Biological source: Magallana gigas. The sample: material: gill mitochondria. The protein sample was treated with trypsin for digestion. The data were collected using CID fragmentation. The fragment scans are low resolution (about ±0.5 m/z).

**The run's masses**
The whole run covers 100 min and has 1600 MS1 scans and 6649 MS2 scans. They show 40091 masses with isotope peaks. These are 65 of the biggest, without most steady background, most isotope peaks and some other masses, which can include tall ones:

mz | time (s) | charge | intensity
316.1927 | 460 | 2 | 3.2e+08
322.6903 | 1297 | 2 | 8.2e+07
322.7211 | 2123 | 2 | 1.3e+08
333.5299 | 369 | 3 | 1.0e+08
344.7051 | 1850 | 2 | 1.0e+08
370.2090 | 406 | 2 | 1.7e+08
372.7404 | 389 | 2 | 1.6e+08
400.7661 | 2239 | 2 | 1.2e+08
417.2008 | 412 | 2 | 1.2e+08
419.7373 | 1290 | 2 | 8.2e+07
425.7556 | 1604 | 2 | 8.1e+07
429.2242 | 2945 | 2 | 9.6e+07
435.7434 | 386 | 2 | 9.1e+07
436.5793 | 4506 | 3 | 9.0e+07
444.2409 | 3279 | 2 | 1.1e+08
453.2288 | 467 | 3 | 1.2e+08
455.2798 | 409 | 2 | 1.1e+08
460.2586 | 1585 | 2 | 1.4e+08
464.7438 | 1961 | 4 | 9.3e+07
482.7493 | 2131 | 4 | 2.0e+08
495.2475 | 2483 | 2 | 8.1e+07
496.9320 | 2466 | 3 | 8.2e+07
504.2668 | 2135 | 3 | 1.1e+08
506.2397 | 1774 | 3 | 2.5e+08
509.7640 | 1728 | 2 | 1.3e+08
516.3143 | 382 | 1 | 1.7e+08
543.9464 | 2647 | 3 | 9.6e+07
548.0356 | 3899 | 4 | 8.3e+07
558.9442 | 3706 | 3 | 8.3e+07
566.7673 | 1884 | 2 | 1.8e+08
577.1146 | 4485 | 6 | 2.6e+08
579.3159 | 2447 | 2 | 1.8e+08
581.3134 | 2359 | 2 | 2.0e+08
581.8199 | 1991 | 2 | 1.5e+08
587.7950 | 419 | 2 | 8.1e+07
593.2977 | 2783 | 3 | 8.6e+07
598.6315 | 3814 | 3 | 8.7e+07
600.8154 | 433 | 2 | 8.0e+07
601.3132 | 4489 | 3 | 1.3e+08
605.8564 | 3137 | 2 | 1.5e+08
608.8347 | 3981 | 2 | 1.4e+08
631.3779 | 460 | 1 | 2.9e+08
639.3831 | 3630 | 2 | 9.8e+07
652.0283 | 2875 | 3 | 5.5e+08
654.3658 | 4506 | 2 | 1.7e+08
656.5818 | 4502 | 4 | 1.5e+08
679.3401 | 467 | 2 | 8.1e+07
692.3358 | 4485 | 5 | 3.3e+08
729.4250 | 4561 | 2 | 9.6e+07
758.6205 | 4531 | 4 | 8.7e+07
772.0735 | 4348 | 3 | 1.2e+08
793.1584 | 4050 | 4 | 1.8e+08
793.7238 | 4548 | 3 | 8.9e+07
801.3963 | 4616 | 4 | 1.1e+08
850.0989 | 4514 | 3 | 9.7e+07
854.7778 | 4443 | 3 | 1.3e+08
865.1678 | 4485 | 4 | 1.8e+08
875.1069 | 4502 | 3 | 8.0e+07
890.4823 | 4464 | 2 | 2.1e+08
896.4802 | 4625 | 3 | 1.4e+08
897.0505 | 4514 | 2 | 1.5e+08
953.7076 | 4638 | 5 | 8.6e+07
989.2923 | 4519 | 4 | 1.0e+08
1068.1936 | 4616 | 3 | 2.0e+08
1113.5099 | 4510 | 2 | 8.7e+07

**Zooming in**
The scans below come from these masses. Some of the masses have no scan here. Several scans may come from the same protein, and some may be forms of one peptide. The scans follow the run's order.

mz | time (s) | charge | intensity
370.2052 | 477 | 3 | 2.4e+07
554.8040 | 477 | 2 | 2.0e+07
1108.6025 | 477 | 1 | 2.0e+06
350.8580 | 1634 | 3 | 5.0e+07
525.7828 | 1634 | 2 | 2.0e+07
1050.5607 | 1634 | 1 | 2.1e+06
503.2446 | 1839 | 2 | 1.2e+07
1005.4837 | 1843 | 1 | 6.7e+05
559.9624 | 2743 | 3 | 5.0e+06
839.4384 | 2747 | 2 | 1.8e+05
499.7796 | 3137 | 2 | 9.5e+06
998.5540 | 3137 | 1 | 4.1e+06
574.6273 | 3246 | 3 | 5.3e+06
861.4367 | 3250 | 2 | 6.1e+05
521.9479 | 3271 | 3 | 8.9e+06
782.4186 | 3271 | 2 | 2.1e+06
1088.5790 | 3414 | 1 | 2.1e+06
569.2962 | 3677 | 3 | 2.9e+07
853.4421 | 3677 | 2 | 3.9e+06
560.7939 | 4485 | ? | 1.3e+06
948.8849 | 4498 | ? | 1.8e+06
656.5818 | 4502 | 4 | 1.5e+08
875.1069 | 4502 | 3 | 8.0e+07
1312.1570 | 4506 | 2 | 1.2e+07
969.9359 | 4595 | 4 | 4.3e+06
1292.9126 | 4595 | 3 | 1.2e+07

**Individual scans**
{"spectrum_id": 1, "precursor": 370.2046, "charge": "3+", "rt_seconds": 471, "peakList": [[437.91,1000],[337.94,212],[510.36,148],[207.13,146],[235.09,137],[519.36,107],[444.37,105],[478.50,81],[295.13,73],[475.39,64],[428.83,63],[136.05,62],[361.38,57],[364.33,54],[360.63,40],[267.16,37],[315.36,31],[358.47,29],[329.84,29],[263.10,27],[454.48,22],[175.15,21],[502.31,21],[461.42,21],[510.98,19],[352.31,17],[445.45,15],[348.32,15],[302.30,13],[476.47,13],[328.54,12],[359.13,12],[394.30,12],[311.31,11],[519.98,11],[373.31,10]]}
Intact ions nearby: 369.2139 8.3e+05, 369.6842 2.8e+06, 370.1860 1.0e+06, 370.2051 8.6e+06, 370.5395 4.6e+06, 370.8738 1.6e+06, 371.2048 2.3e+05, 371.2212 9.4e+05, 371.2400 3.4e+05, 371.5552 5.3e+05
Explained peaks: immonium Y = 136.05, a2 = 207.13, b2 = 235.09, y6²⁺ = 329.84, b7²⁺ = 361.38, y8²⁺ = 437.91, y4 = 502.31, y9-H2O²⁺ = 510.36, y9²⁺ = 519.36
Plausible peptides: {"AYSEGVNKLK": "almost certain"}
Protein: Citrate synthase (A0A8W8MUL8, Magallana gigas)

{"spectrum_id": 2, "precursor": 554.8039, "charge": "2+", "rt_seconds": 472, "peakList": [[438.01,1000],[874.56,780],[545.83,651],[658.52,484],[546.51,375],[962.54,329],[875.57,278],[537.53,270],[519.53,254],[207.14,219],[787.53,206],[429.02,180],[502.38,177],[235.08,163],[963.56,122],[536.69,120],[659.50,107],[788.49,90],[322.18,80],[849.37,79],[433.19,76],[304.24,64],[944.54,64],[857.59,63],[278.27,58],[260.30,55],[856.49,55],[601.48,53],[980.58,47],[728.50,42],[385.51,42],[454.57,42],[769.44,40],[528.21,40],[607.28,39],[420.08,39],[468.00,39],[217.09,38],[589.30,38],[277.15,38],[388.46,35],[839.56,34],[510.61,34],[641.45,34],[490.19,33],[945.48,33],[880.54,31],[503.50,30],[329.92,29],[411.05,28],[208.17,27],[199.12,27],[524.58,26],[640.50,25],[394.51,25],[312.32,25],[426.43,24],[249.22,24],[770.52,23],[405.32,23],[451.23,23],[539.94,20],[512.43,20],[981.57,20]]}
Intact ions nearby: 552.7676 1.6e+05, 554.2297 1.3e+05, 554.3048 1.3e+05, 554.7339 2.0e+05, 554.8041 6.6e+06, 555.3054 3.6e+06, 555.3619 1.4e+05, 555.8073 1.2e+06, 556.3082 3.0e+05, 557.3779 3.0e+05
Same neutral mass as scan 1, in a different charge state and at about the same time. Recurring here: that scan's b2, y4, y8²⁺ and y9²⁺.
Explained peaks: a2 = 207.14, b2-H2O = 217.09, b2 = 235.08, y2 = 260.30, b3-H2O = 304.24, b3 = 322.18, y3 = 388.46, y8-H2O²⁺ = 429.02, b4-H2O = 433.19, y8²⁺ = 438.01, b4 = 451.23, b5-H2O = 490.19, y4 = 502.38, y4 M+1 = 503.50, y9²⁺ = 519.53, prec-H2O²⁺ = 545.83, b6-H2O = 589.30, y5 = 601.48, b6 = 607.28, y6-H2O = 640.50, y6-NH3 = 641.45, y6 = 658.52, y6 M+1 = 659.50, y7-H2O = 769.44, y7 = 787.53, y7 M+1 = 788.49, b8 = 849.37, y8-H2O = 856.49, y8-NH3 = 857.59, y8 = 874.56, y8 M+1 = 875.57, b9-H2O = 944.54, b9 = 962.54, b9 M+1 = 963.56
Plausible peptides: {"AYSEGVNKLK": "almost certain"}
Protein: Citrate synthase (A0A8W8MUL8, Magallana gigas)

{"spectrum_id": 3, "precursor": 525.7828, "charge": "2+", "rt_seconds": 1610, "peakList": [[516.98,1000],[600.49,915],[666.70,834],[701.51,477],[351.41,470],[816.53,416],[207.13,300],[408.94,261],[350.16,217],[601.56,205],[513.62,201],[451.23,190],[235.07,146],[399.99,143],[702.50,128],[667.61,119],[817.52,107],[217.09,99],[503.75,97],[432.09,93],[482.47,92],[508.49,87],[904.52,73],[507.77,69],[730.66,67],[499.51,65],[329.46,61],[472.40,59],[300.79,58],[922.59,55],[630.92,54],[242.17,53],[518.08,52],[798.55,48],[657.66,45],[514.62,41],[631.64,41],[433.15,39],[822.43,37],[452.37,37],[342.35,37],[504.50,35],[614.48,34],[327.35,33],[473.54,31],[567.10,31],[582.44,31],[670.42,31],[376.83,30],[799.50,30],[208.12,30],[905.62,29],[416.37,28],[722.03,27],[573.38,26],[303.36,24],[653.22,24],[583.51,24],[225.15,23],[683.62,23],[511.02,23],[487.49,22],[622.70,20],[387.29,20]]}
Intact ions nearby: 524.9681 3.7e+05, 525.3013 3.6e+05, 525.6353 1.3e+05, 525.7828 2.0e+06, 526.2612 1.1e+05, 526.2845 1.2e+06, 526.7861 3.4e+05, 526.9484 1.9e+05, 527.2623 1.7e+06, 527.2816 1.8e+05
Explained peaks: a2 = 207.13, b2-H2O = 217.09, b2 = 235.07, y5²⁺ = 300.79, y2 = 303.36, b3 = 350.16, y6²⁺ = 351.41, y7-H2O²⁺ = 399.99, y7²⁺ = 408.94, y3 = 416.37, b4 = 451.23, b4 M+1 = 452.37, y8²⁺ = 482.47, prec-H2O²⁺ = 516.98, y5-H2O = 582.44, y5 = 600.49, y5 M+1 = 601.56, y6 = 701.51, y6 M+1 = 702.50, y7-H2O = 798.55, y7 = 816.53, y7 M+1 = 817.52, b8 = 904.52, b8 M+1 = 905.62
Plausible peptides: {"SFDTPSLRK": "almost certain"}
Protein: Citrate synthase (A0A8W8MUL8, Magallana gigas)

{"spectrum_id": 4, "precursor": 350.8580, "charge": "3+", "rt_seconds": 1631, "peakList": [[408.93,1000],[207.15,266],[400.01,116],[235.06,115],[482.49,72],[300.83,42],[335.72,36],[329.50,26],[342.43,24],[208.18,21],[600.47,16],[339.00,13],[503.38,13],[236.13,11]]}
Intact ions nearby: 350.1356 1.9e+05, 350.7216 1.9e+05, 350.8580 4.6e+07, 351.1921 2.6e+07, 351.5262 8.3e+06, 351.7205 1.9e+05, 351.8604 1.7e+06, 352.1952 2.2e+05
The same neutral mass as scan 3, in a different charge state and at about the same time. The peaks in common include scan 3's b2, y5, y5²⁺, y7²⁺ and y8²⁺.
Explained peaks: a2 = 207.15, b2 = 235.06, y5²⁺ = 300.83, y6-H2O²⁺ = 342.43, y7-H2O²⁺ = 400.01, y7²⁺ = 408.93, y8²⁺ = 482.49, y4 = 503.38, y5 = 600.47
Plausible peptides: {"SFDTPSLRK": "almost certain"}
Protein: Citrate synthase (A0A8W8MUL8, Magallana gigas)

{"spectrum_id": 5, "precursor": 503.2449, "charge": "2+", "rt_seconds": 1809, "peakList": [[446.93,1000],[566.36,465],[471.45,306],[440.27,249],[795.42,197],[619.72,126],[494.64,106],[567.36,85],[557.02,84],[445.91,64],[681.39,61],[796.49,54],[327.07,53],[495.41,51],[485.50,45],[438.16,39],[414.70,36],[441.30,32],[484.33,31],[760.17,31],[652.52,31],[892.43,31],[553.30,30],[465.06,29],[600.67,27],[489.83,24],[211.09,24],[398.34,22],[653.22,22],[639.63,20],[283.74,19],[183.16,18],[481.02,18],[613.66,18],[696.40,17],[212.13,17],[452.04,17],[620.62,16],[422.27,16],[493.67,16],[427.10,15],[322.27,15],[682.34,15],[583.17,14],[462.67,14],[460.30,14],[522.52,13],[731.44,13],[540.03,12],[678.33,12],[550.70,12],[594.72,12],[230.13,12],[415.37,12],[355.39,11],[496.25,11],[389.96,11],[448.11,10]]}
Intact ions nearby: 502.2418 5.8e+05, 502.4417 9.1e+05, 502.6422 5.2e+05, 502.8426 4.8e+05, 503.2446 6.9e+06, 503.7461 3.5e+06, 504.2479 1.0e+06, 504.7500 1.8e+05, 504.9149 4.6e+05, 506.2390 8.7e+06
Explained peaks: b2 = 211.09, y6²⁺ = 398.34, b4 = 440.27, b4 M+1 = 441.30, y7²⁺ = 446.93, prec-H2O²⁺ = 494.64, y4 = 566.36, y4 M+1 = 567.36, y5 = 681.39, y5 M+1 = 682.34, y6 = 795.42, y6 M+1 = 796.49, y7 = 892.43
Plausible peptides: {"LPNDPM(+15.99)FR": "almost certain"}
Protein: Citrate synthase (A0A8W8MUL8, Magallana gigas)

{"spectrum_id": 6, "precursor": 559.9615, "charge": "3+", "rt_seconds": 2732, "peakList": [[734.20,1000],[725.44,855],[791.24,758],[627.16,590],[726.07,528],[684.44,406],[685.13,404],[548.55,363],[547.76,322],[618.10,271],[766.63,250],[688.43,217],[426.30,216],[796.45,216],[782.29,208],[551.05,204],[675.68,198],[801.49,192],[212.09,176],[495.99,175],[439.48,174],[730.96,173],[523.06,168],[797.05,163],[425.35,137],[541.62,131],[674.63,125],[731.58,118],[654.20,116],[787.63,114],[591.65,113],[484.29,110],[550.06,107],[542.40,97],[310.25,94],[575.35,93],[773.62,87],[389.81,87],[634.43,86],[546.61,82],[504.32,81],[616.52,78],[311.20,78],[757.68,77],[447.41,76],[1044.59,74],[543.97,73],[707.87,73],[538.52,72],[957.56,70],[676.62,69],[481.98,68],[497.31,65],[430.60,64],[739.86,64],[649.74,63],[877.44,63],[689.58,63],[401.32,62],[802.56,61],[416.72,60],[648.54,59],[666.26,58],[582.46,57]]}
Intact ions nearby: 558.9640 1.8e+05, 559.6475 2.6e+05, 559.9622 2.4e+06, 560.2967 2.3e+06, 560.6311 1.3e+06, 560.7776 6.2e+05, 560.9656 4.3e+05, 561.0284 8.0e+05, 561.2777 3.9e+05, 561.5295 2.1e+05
Explained peaks: b2 = 212.09, y2 = 310.25, b8²⁺ = 389.81, y6²⁺ = 401.32, b4 = 426.30, b9²⁺ = 439.48, y3 = 447.41, b10²⁺ = 495.99, b5 = 497.31, y9²⁺ = 523.06, y4 = 575.35, y10-H2O²⁺ = 582.46, y10²⁺ = 591.65, b12²⁺ = 616.52, y11-H2O²⁺ = 618.10, y11²⁺ = 627.16, b6 = 634.43, y12²⁺ = 684.44, b13²⁺ = 685.13, y5 = 688.43, y5 M+1 = 689.58, y13²⁺ = 734.20, b14²⁺ = 766.63, y14²⁺ = 791.24, y6 = 801.49, y6 M+1 = 802.56, b9 = 877.44, y8 = 957.56, y9 = 1044.59
Plausible peptides: {"PNVDAHSGVLLQHYK": "almost certain"}
Protein: Citrate synthase (A0A8W8MUL8, Magallana gigas)

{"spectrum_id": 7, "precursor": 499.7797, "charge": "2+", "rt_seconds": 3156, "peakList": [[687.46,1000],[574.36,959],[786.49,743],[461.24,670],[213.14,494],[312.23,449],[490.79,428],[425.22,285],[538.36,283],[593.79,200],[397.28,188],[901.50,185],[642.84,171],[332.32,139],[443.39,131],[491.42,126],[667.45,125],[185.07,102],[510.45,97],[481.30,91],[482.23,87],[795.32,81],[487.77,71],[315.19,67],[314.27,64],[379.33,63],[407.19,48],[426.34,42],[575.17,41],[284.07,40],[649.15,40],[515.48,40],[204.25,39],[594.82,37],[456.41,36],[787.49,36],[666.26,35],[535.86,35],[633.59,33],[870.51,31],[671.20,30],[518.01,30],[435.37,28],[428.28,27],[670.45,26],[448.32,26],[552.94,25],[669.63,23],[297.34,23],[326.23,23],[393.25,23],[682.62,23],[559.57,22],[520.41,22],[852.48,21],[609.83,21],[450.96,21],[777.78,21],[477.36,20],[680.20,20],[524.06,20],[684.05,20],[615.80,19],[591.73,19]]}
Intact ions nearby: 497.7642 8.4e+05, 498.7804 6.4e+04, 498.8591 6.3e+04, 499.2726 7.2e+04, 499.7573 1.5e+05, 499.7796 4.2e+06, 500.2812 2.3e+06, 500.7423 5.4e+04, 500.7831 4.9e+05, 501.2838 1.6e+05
Explained peaks: a2 = 185.07, y2 = 204.25, b2 = 213.14, b3 = 312.23, y3-H2O = 314.27, y3-NH3 = 315.19, y3 = 332.32, a4 = 397.28, b4-H2O = 407.19, b4 = 425.22, b4 M+1 = 426.34, y4 = 461.24, prec-H2O²⁺ = 490.79, b5-H2O = 520.41, b5 = 538.36, y5 = 574.36, y5 M+1 = 575.17, b6 = 667.45, y6-NH3 = 670.45, y6 = 687.46, y7 = 786.49, y7 M+1 = 787.49, b7 = 795.32, b8 = 852.48, y8 = 901.50
Plausible peptides: {"PDVLLEQGK": "almost certain"}
Protein: Citrate synthase (A0A8W8MUL8, Magallana gigas)

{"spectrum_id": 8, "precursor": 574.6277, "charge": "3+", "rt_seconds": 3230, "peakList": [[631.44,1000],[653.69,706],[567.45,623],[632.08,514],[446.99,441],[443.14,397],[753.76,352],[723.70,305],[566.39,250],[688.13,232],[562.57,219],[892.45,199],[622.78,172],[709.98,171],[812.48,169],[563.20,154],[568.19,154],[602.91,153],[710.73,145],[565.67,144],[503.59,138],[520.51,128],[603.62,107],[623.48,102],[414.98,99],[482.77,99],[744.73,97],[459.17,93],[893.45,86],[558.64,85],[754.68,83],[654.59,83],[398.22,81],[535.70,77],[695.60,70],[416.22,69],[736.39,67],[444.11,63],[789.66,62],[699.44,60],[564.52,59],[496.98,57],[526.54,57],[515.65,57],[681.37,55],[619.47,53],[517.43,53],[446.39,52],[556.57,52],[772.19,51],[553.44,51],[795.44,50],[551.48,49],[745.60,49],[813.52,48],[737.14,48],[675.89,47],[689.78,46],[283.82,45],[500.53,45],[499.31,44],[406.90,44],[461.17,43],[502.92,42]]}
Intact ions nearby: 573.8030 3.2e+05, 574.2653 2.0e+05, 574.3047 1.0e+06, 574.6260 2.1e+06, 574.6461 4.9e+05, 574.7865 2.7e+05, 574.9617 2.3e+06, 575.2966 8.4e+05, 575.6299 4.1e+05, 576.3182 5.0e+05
Compared with scan 5, the neutral mass is about 716.39 Da heavier. The peaks in common include scan 5's y4, y5, y6, y6²⁺, y7 and y7²⁺.
Explained peaks: y6²⁺ = 398.22, b4-H2O = 443.14, b4-H2O M+1 = 444.11, y7²⁺ = 446.99, y11³⁺ = 459.17, b4 = 461.17, y12³⁺ = 482.77, y8²⁺ = 503.59, y4 = 566.39, y9²⁺ = 567.45, y10²⁺ = 631.44, y5 = 681.37, y11²⁺ = 688.13, b6-H2O = 699.44, y12²⁺ = 723.70, y6 = 795.44, b7-H2O = 812.48, b7-H2O M+1 = 813.52, y7 = 892.45, y7 M+1 = 893.45
Plausible peptides: {"EFALQKLPNDPM(+15.99)FR": "almost certain"}
Protein: Citrate synthase (A0A8W8MUL8, Magallana gigas)

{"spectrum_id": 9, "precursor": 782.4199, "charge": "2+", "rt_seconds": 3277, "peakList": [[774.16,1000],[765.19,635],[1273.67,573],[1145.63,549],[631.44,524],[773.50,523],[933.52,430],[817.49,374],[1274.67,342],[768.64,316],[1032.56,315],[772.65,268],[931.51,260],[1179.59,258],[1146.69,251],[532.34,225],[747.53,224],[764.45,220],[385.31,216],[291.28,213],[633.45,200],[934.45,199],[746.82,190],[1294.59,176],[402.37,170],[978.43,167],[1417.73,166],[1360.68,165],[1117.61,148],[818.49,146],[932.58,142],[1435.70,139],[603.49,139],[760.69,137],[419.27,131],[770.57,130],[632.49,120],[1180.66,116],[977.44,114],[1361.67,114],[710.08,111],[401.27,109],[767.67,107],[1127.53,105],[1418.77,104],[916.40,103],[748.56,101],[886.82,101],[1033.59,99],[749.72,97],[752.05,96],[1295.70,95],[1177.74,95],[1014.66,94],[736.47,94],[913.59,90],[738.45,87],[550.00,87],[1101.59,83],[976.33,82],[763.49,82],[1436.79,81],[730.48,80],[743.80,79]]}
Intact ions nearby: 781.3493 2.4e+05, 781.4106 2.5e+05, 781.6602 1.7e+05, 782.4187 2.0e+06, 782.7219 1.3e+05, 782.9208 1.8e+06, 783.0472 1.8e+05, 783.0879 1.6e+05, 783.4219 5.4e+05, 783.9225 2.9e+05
Explained peaks: y3 = 291.28, b3 = 385.31, y4-H2O = 401.27, y4 = 419.27, y5 or b4 = 532.34, a5 = 603.49, b5 = 631.44, b5 M+1 = 632.49, y6 = 633.45, y7-NH3 = 730.48, y7 = 747.53, y7 M+1 = 748.56, prec-H2O²⁺ = 773.50, b6 = 817.49, b6 M+1 = 818.49, b7-H2O = 913.59, b7 = 931.51, b7 M+1 = 932.58, y8 = 933.52, y8 M+1 = 934.45, y9 = 1032.56, y9 M+1 = 1033.59, a9 = 1117.61, b9 = 1145.63, b9 M+1 = 1146.69, y10 = 1179.59, y10 M+1 = 1180.66, b10 = 1273.67, b10 M+1 = 1274.67, y11 = 1294.59, y11 M+1 = 1295.70, b11 = 1360.68, b11 M+1 = 1361.67, b12 = 1417.73, b12 M+1 = 1418.77
Plausible peptides: {"LRDFVWNTLQSGK": "almost certain"}
Protein: Citrate synthase (A0A8W8MUL8, Magallana gigas)

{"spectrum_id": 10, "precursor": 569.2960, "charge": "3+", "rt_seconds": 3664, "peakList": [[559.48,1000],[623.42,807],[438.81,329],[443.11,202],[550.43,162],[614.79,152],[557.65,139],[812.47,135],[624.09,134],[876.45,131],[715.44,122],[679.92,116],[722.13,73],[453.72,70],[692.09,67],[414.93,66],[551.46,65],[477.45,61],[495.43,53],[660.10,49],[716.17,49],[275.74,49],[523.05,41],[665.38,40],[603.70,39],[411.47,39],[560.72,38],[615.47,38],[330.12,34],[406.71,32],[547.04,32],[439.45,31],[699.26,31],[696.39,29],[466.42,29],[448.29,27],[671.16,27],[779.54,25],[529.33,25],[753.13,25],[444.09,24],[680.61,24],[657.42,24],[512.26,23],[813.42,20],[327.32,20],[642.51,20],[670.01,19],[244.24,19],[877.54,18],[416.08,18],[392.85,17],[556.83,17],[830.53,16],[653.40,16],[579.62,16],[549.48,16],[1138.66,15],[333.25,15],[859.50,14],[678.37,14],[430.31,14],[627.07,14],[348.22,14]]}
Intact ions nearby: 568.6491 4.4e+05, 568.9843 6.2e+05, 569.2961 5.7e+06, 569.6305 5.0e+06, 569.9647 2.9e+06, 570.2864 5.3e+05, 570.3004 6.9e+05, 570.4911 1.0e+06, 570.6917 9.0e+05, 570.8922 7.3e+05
Against scan 8, this peptide measures about 16.00 Da lighter. Moved by the same mass, divided by the ion's charge: that scan's y4 to 550.43, y5 to 665.38, y6 to 779.54, y7 to 876.45, y7²⁺ to 438.81.
Explained peaks: y4²⁺ = 275.74, y7²⁺ = 438.81, y8²⁺ = 495.43, y4 = 550.43, y4 M+1 = 551.46, y9²⁺ = 559.48, y10-H2O²⁺ or y10-NH3²⁺ = 614.79, y10²⁺ = 623.42, y5 = 665.38, y11²⁺ = 679.92, y12²⁺ = 715.44, y6 = 779.54, b7-H2O = 812.47, b7-H2O M+1 = 813.42, b7 = 830.53, y7 = 876.45, y7 M+1 = 877.54
Plausible peptides: {"EFALQKLPNDPMFR": "almost certain"}
Protein: Citrate synthase (A0A8W8MUL8, Magallana gigas)

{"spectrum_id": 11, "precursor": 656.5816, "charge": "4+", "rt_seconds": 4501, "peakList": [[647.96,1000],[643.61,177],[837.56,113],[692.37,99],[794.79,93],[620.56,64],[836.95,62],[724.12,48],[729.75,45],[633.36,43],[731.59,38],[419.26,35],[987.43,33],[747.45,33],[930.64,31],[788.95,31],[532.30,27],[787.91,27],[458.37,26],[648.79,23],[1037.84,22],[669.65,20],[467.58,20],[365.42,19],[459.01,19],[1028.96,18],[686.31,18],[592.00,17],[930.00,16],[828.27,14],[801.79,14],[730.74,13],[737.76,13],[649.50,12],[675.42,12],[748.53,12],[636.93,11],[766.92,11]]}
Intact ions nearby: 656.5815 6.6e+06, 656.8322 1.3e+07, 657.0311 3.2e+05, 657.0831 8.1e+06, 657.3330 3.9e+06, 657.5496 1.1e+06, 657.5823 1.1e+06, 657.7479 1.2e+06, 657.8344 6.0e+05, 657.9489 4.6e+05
Compared with scan 9, this peptide measures about 1059.47 Da heavier. Shared peaks include that scan's y4, y6 and y7.
Explained peaks: y4 = 419.26, y5 = 532.30, y6 = 633.36, y11²⁺ = 647.96, b18-H2O³⁺ or b18-NH3³⁺ = 692.37, y7 = 747.45, y7 M+1 = 748.53, y21³⁺ = 794.79, b15-H2O²⁺ = 836.95
Plausible peptides: {"ELGDSVSDEKLRDFVWNTLQSGK": "highly likely"}
Protein: Citrate synthase (A0A8W8MUL8, Magallana gigas)

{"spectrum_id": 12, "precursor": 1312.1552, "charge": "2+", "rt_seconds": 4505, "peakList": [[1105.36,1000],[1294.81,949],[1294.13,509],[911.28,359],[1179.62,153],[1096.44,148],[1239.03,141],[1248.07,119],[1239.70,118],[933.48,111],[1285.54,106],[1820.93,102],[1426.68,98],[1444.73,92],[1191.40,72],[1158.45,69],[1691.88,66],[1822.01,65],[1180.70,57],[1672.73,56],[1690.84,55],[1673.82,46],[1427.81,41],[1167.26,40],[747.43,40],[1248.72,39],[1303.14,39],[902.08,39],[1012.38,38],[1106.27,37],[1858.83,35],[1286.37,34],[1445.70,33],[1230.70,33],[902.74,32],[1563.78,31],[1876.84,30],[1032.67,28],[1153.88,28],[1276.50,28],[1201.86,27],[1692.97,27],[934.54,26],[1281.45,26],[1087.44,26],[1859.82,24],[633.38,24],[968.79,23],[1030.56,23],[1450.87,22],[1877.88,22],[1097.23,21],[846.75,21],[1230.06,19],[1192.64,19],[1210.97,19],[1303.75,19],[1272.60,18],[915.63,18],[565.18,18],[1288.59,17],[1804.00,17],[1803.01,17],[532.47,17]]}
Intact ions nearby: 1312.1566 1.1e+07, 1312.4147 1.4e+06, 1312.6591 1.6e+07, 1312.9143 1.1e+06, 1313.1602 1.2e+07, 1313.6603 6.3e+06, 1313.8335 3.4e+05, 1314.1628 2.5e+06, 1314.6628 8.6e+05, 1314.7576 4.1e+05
Relative to scan 9, the neutral mass is about 1059.47 Da heavier. Shared peaks include that scan's y6, y7, y8, y9, y10 and y11. Moved by the same mass: that scan's b3 to 1444.73 (b13 here), b5 to 1690.84 (b15 here), b6 to 1876.84 (b16 here).
Explained peaks: y6 = 633.38, y7 = 747.43, y15²⁺ = 911.28, y8 = 933.48, y8 M+1 = 934.54, y9 = 1032.67, y19²⁺ = 1105.36, y10 = 1179.62, y10 M+1 = 1180.70, y22²⁺ = 1248.07, y11 = 1294.81, prec-H2O²⁺ = 1303.14, b13-H2O = 1426.68, b13 = 1444.73, b13 M+1 = 1445.70, y12 = 1450.87, b15-H2O = 1672.73, b15 = 1690.84, y14 = 1691.88, y14 M+1 = 1692.97, y15-H2O = 1803.01, y15 = 1820.93, y15 M+1 = 1822.01, b16-H2O = 1858.83, b16 = 1876.84, b16 M+1 = 1877.88
Plausible peptides: {"ELGDSVSDEKLRDFVWNTLQSGK": "almost certain"}
Protein: Citrate synthase (A0A8W8MUL8, Magallana gigas)

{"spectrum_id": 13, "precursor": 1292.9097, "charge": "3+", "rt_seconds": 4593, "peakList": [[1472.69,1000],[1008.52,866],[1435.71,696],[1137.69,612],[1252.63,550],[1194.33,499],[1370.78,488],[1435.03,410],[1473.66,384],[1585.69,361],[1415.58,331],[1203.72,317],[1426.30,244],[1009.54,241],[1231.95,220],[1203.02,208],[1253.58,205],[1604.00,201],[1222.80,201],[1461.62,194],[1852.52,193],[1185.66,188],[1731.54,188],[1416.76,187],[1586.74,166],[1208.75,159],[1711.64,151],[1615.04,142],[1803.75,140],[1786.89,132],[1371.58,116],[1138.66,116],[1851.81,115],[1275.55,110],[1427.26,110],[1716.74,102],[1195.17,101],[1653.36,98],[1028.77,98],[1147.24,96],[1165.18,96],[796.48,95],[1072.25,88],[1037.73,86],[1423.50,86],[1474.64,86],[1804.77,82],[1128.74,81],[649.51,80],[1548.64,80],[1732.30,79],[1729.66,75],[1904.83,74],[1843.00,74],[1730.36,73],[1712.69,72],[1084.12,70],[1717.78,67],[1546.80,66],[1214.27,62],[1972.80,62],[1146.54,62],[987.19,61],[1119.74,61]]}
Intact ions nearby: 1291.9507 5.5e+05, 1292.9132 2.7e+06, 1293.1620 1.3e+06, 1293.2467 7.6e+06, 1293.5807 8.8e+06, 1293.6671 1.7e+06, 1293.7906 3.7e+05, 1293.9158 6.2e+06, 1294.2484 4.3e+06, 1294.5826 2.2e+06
Explained peaks: y5 = 649.51, y6 = 796.48, b18²⁺ = 987.19, y8 = 1008.52, y8 M+1 = 1009.54, b19-H2O²⁺ = 1028.77, b19²⁺ = 1037.73, b20-H2O²⁺ = 1072.25, y9-H2O = 1119.74, y9 = 1137.69, y9 M+1 = 1138.66, b21²⁺ = 1146.54, y19²⁺ = 1165.18, b22-H2O²⁺ = 1194.33, b22²⁺ = 1203.02, y20²⁺ = 1208.75, b23-H2O²⁺ = 1222.80, b23²⁺ = 1231.95, y10 = 1252.63, y10 M+1 = 1253.58, b13 = 1275.55, b25²⁺ = 1370.78, y11 = 1415.58, y11 M+1 = 1416.76, y23²⁺ = 1423.50, b26-H2O²⁺ = 1426.30, b26²⁺ = 1435.03, b14 = 1461.62, y12 = 1472.69, y12 M+1 = 1473.66, b15 = 1548.64, y13 = 1585.69, y13 M+1 = 1586.74, y26²⁺ = 1604.00, b29²⁺ = 1615.04, y27²⁺ = 1653.36, b16 = 1711.64, b16 M+1 = 1712.69, y14 = 1716.74, y14 M+1 = 1717.78, b31²⁺ = 1729.66, y29²⁺ = 1731.54, y15 = 1803.75, y15 M+1 = 1804.77, b33-H2O²⁺ = 1843.00, b33²⁺ = 1851.81, y16 = 1904.83, b18 = 1972.80
Plausible peptides: {"AGTSVGVVDMDKDWSYNFTSMLGYDEPDFTELMR": "almost certain"}
Protein: Citrate synthase (A0A8W8MUL8, Magallana gigas)

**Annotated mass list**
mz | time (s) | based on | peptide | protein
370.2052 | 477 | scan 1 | AYSEGVNKLK | Citrate synthase (A0A8W8MUL8)
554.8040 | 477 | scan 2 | AYSEGVNKLK | Citrate synthase (A0A8W8MUL8)
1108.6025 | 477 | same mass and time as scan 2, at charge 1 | AYSEGVNKLK | Citrate synthase (A0A8W8MUL8)
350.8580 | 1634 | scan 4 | SFDTPSLRK | Citrate synthase (A0A8W8MUL8)
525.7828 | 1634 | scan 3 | SFDTPSLRK | Citrate synthase (A0A8W8MUL8)
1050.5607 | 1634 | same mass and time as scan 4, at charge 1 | SFDTPSLRK | Citrate synthase (A0A8W8MUL8)
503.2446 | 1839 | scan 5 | LPNDPM(+15.99)FR | Citrate synthase (A0A8W8MUL8)
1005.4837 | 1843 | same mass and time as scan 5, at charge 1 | LPNDPM(+15.99)FR | Citrate synthase (A0A8W8MUL8)
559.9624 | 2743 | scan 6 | PNVDAHSGVLLQHYK | Citrate synthase (A0A8W8MUL8)
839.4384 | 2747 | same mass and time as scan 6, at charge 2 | PNVDAHSGVLLQHYK | Citrate synthase (A0A8W8MUL8)
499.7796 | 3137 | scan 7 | PDVLLEQGK | Citrate synthase (A0A8W8MUL8)
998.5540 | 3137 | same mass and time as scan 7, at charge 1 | PDVLLEQGK | Citrate synthase (A0A8W8MUL8)
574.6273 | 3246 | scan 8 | EFALQKLPNDPM(+15.99)FR | Citrate synthase (A0A8W8MUL8)
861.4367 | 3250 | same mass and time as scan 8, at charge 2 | EFALQKLPNDPM(+15.99)FR | Citrate synthase (A0A8W8MUL8)
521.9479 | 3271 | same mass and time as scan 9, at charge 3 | LRDFVWNTLQSGK | Citrate synthase (A0A8W8MUL8)
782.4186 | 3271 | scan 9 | LRDFVWNTLQSGK | Citrate synthase (A0A8W8MUL8)
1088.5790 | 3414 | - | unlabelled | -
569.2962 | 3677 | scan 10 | EFALQKLPNDPMFR | Citrate synthase (A0A8W8MUL8)
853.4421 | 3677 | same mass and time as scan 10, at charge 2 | EFALQKLPNDPMFR | Citrate synthase (A0A8W8MUL8)
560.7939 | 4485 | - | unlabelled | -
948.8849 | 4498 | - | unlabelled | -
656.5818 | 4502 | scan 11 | ELGDSVSDEKLRDFVWNTLQSGK | Citrate synthase (A0A8W8MUL8)
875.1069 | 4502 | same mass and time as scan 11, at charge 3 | ELGDSVSDEKLRDFVWNTLQSGK | Citrate synthase (A0A8W8MUL8)
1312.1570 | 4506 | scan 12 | ELGDSVSDEKLRDFVWNTLQSGK | Citrate synthase (A0A8W8MUL8)
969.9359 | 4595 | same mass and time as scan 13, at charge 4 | AGTSVGVVDMDKDWSYNFTSMLGYDEPDFTELMR | Citrate synthase (A0A8W8MUL8)
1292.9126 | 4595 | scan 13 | AGTSVGVVDMDKDWSYNFTSMLGYDEPDFTELMR | Citrate synthase (A0A8W8MUL8)

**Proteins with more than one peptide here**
- Scans 1, 2, 3, 4, 5, 6, 7, 8, 9, 10, 11, 12 and 13: 9 peptides of Citrate synthase (A0A8W8MUL8, Magallana gigas). These scans cover residues 184-193, 223-256, 318-340, 362-375, 385-393, 399-413 and 451-459 of its 466 residues.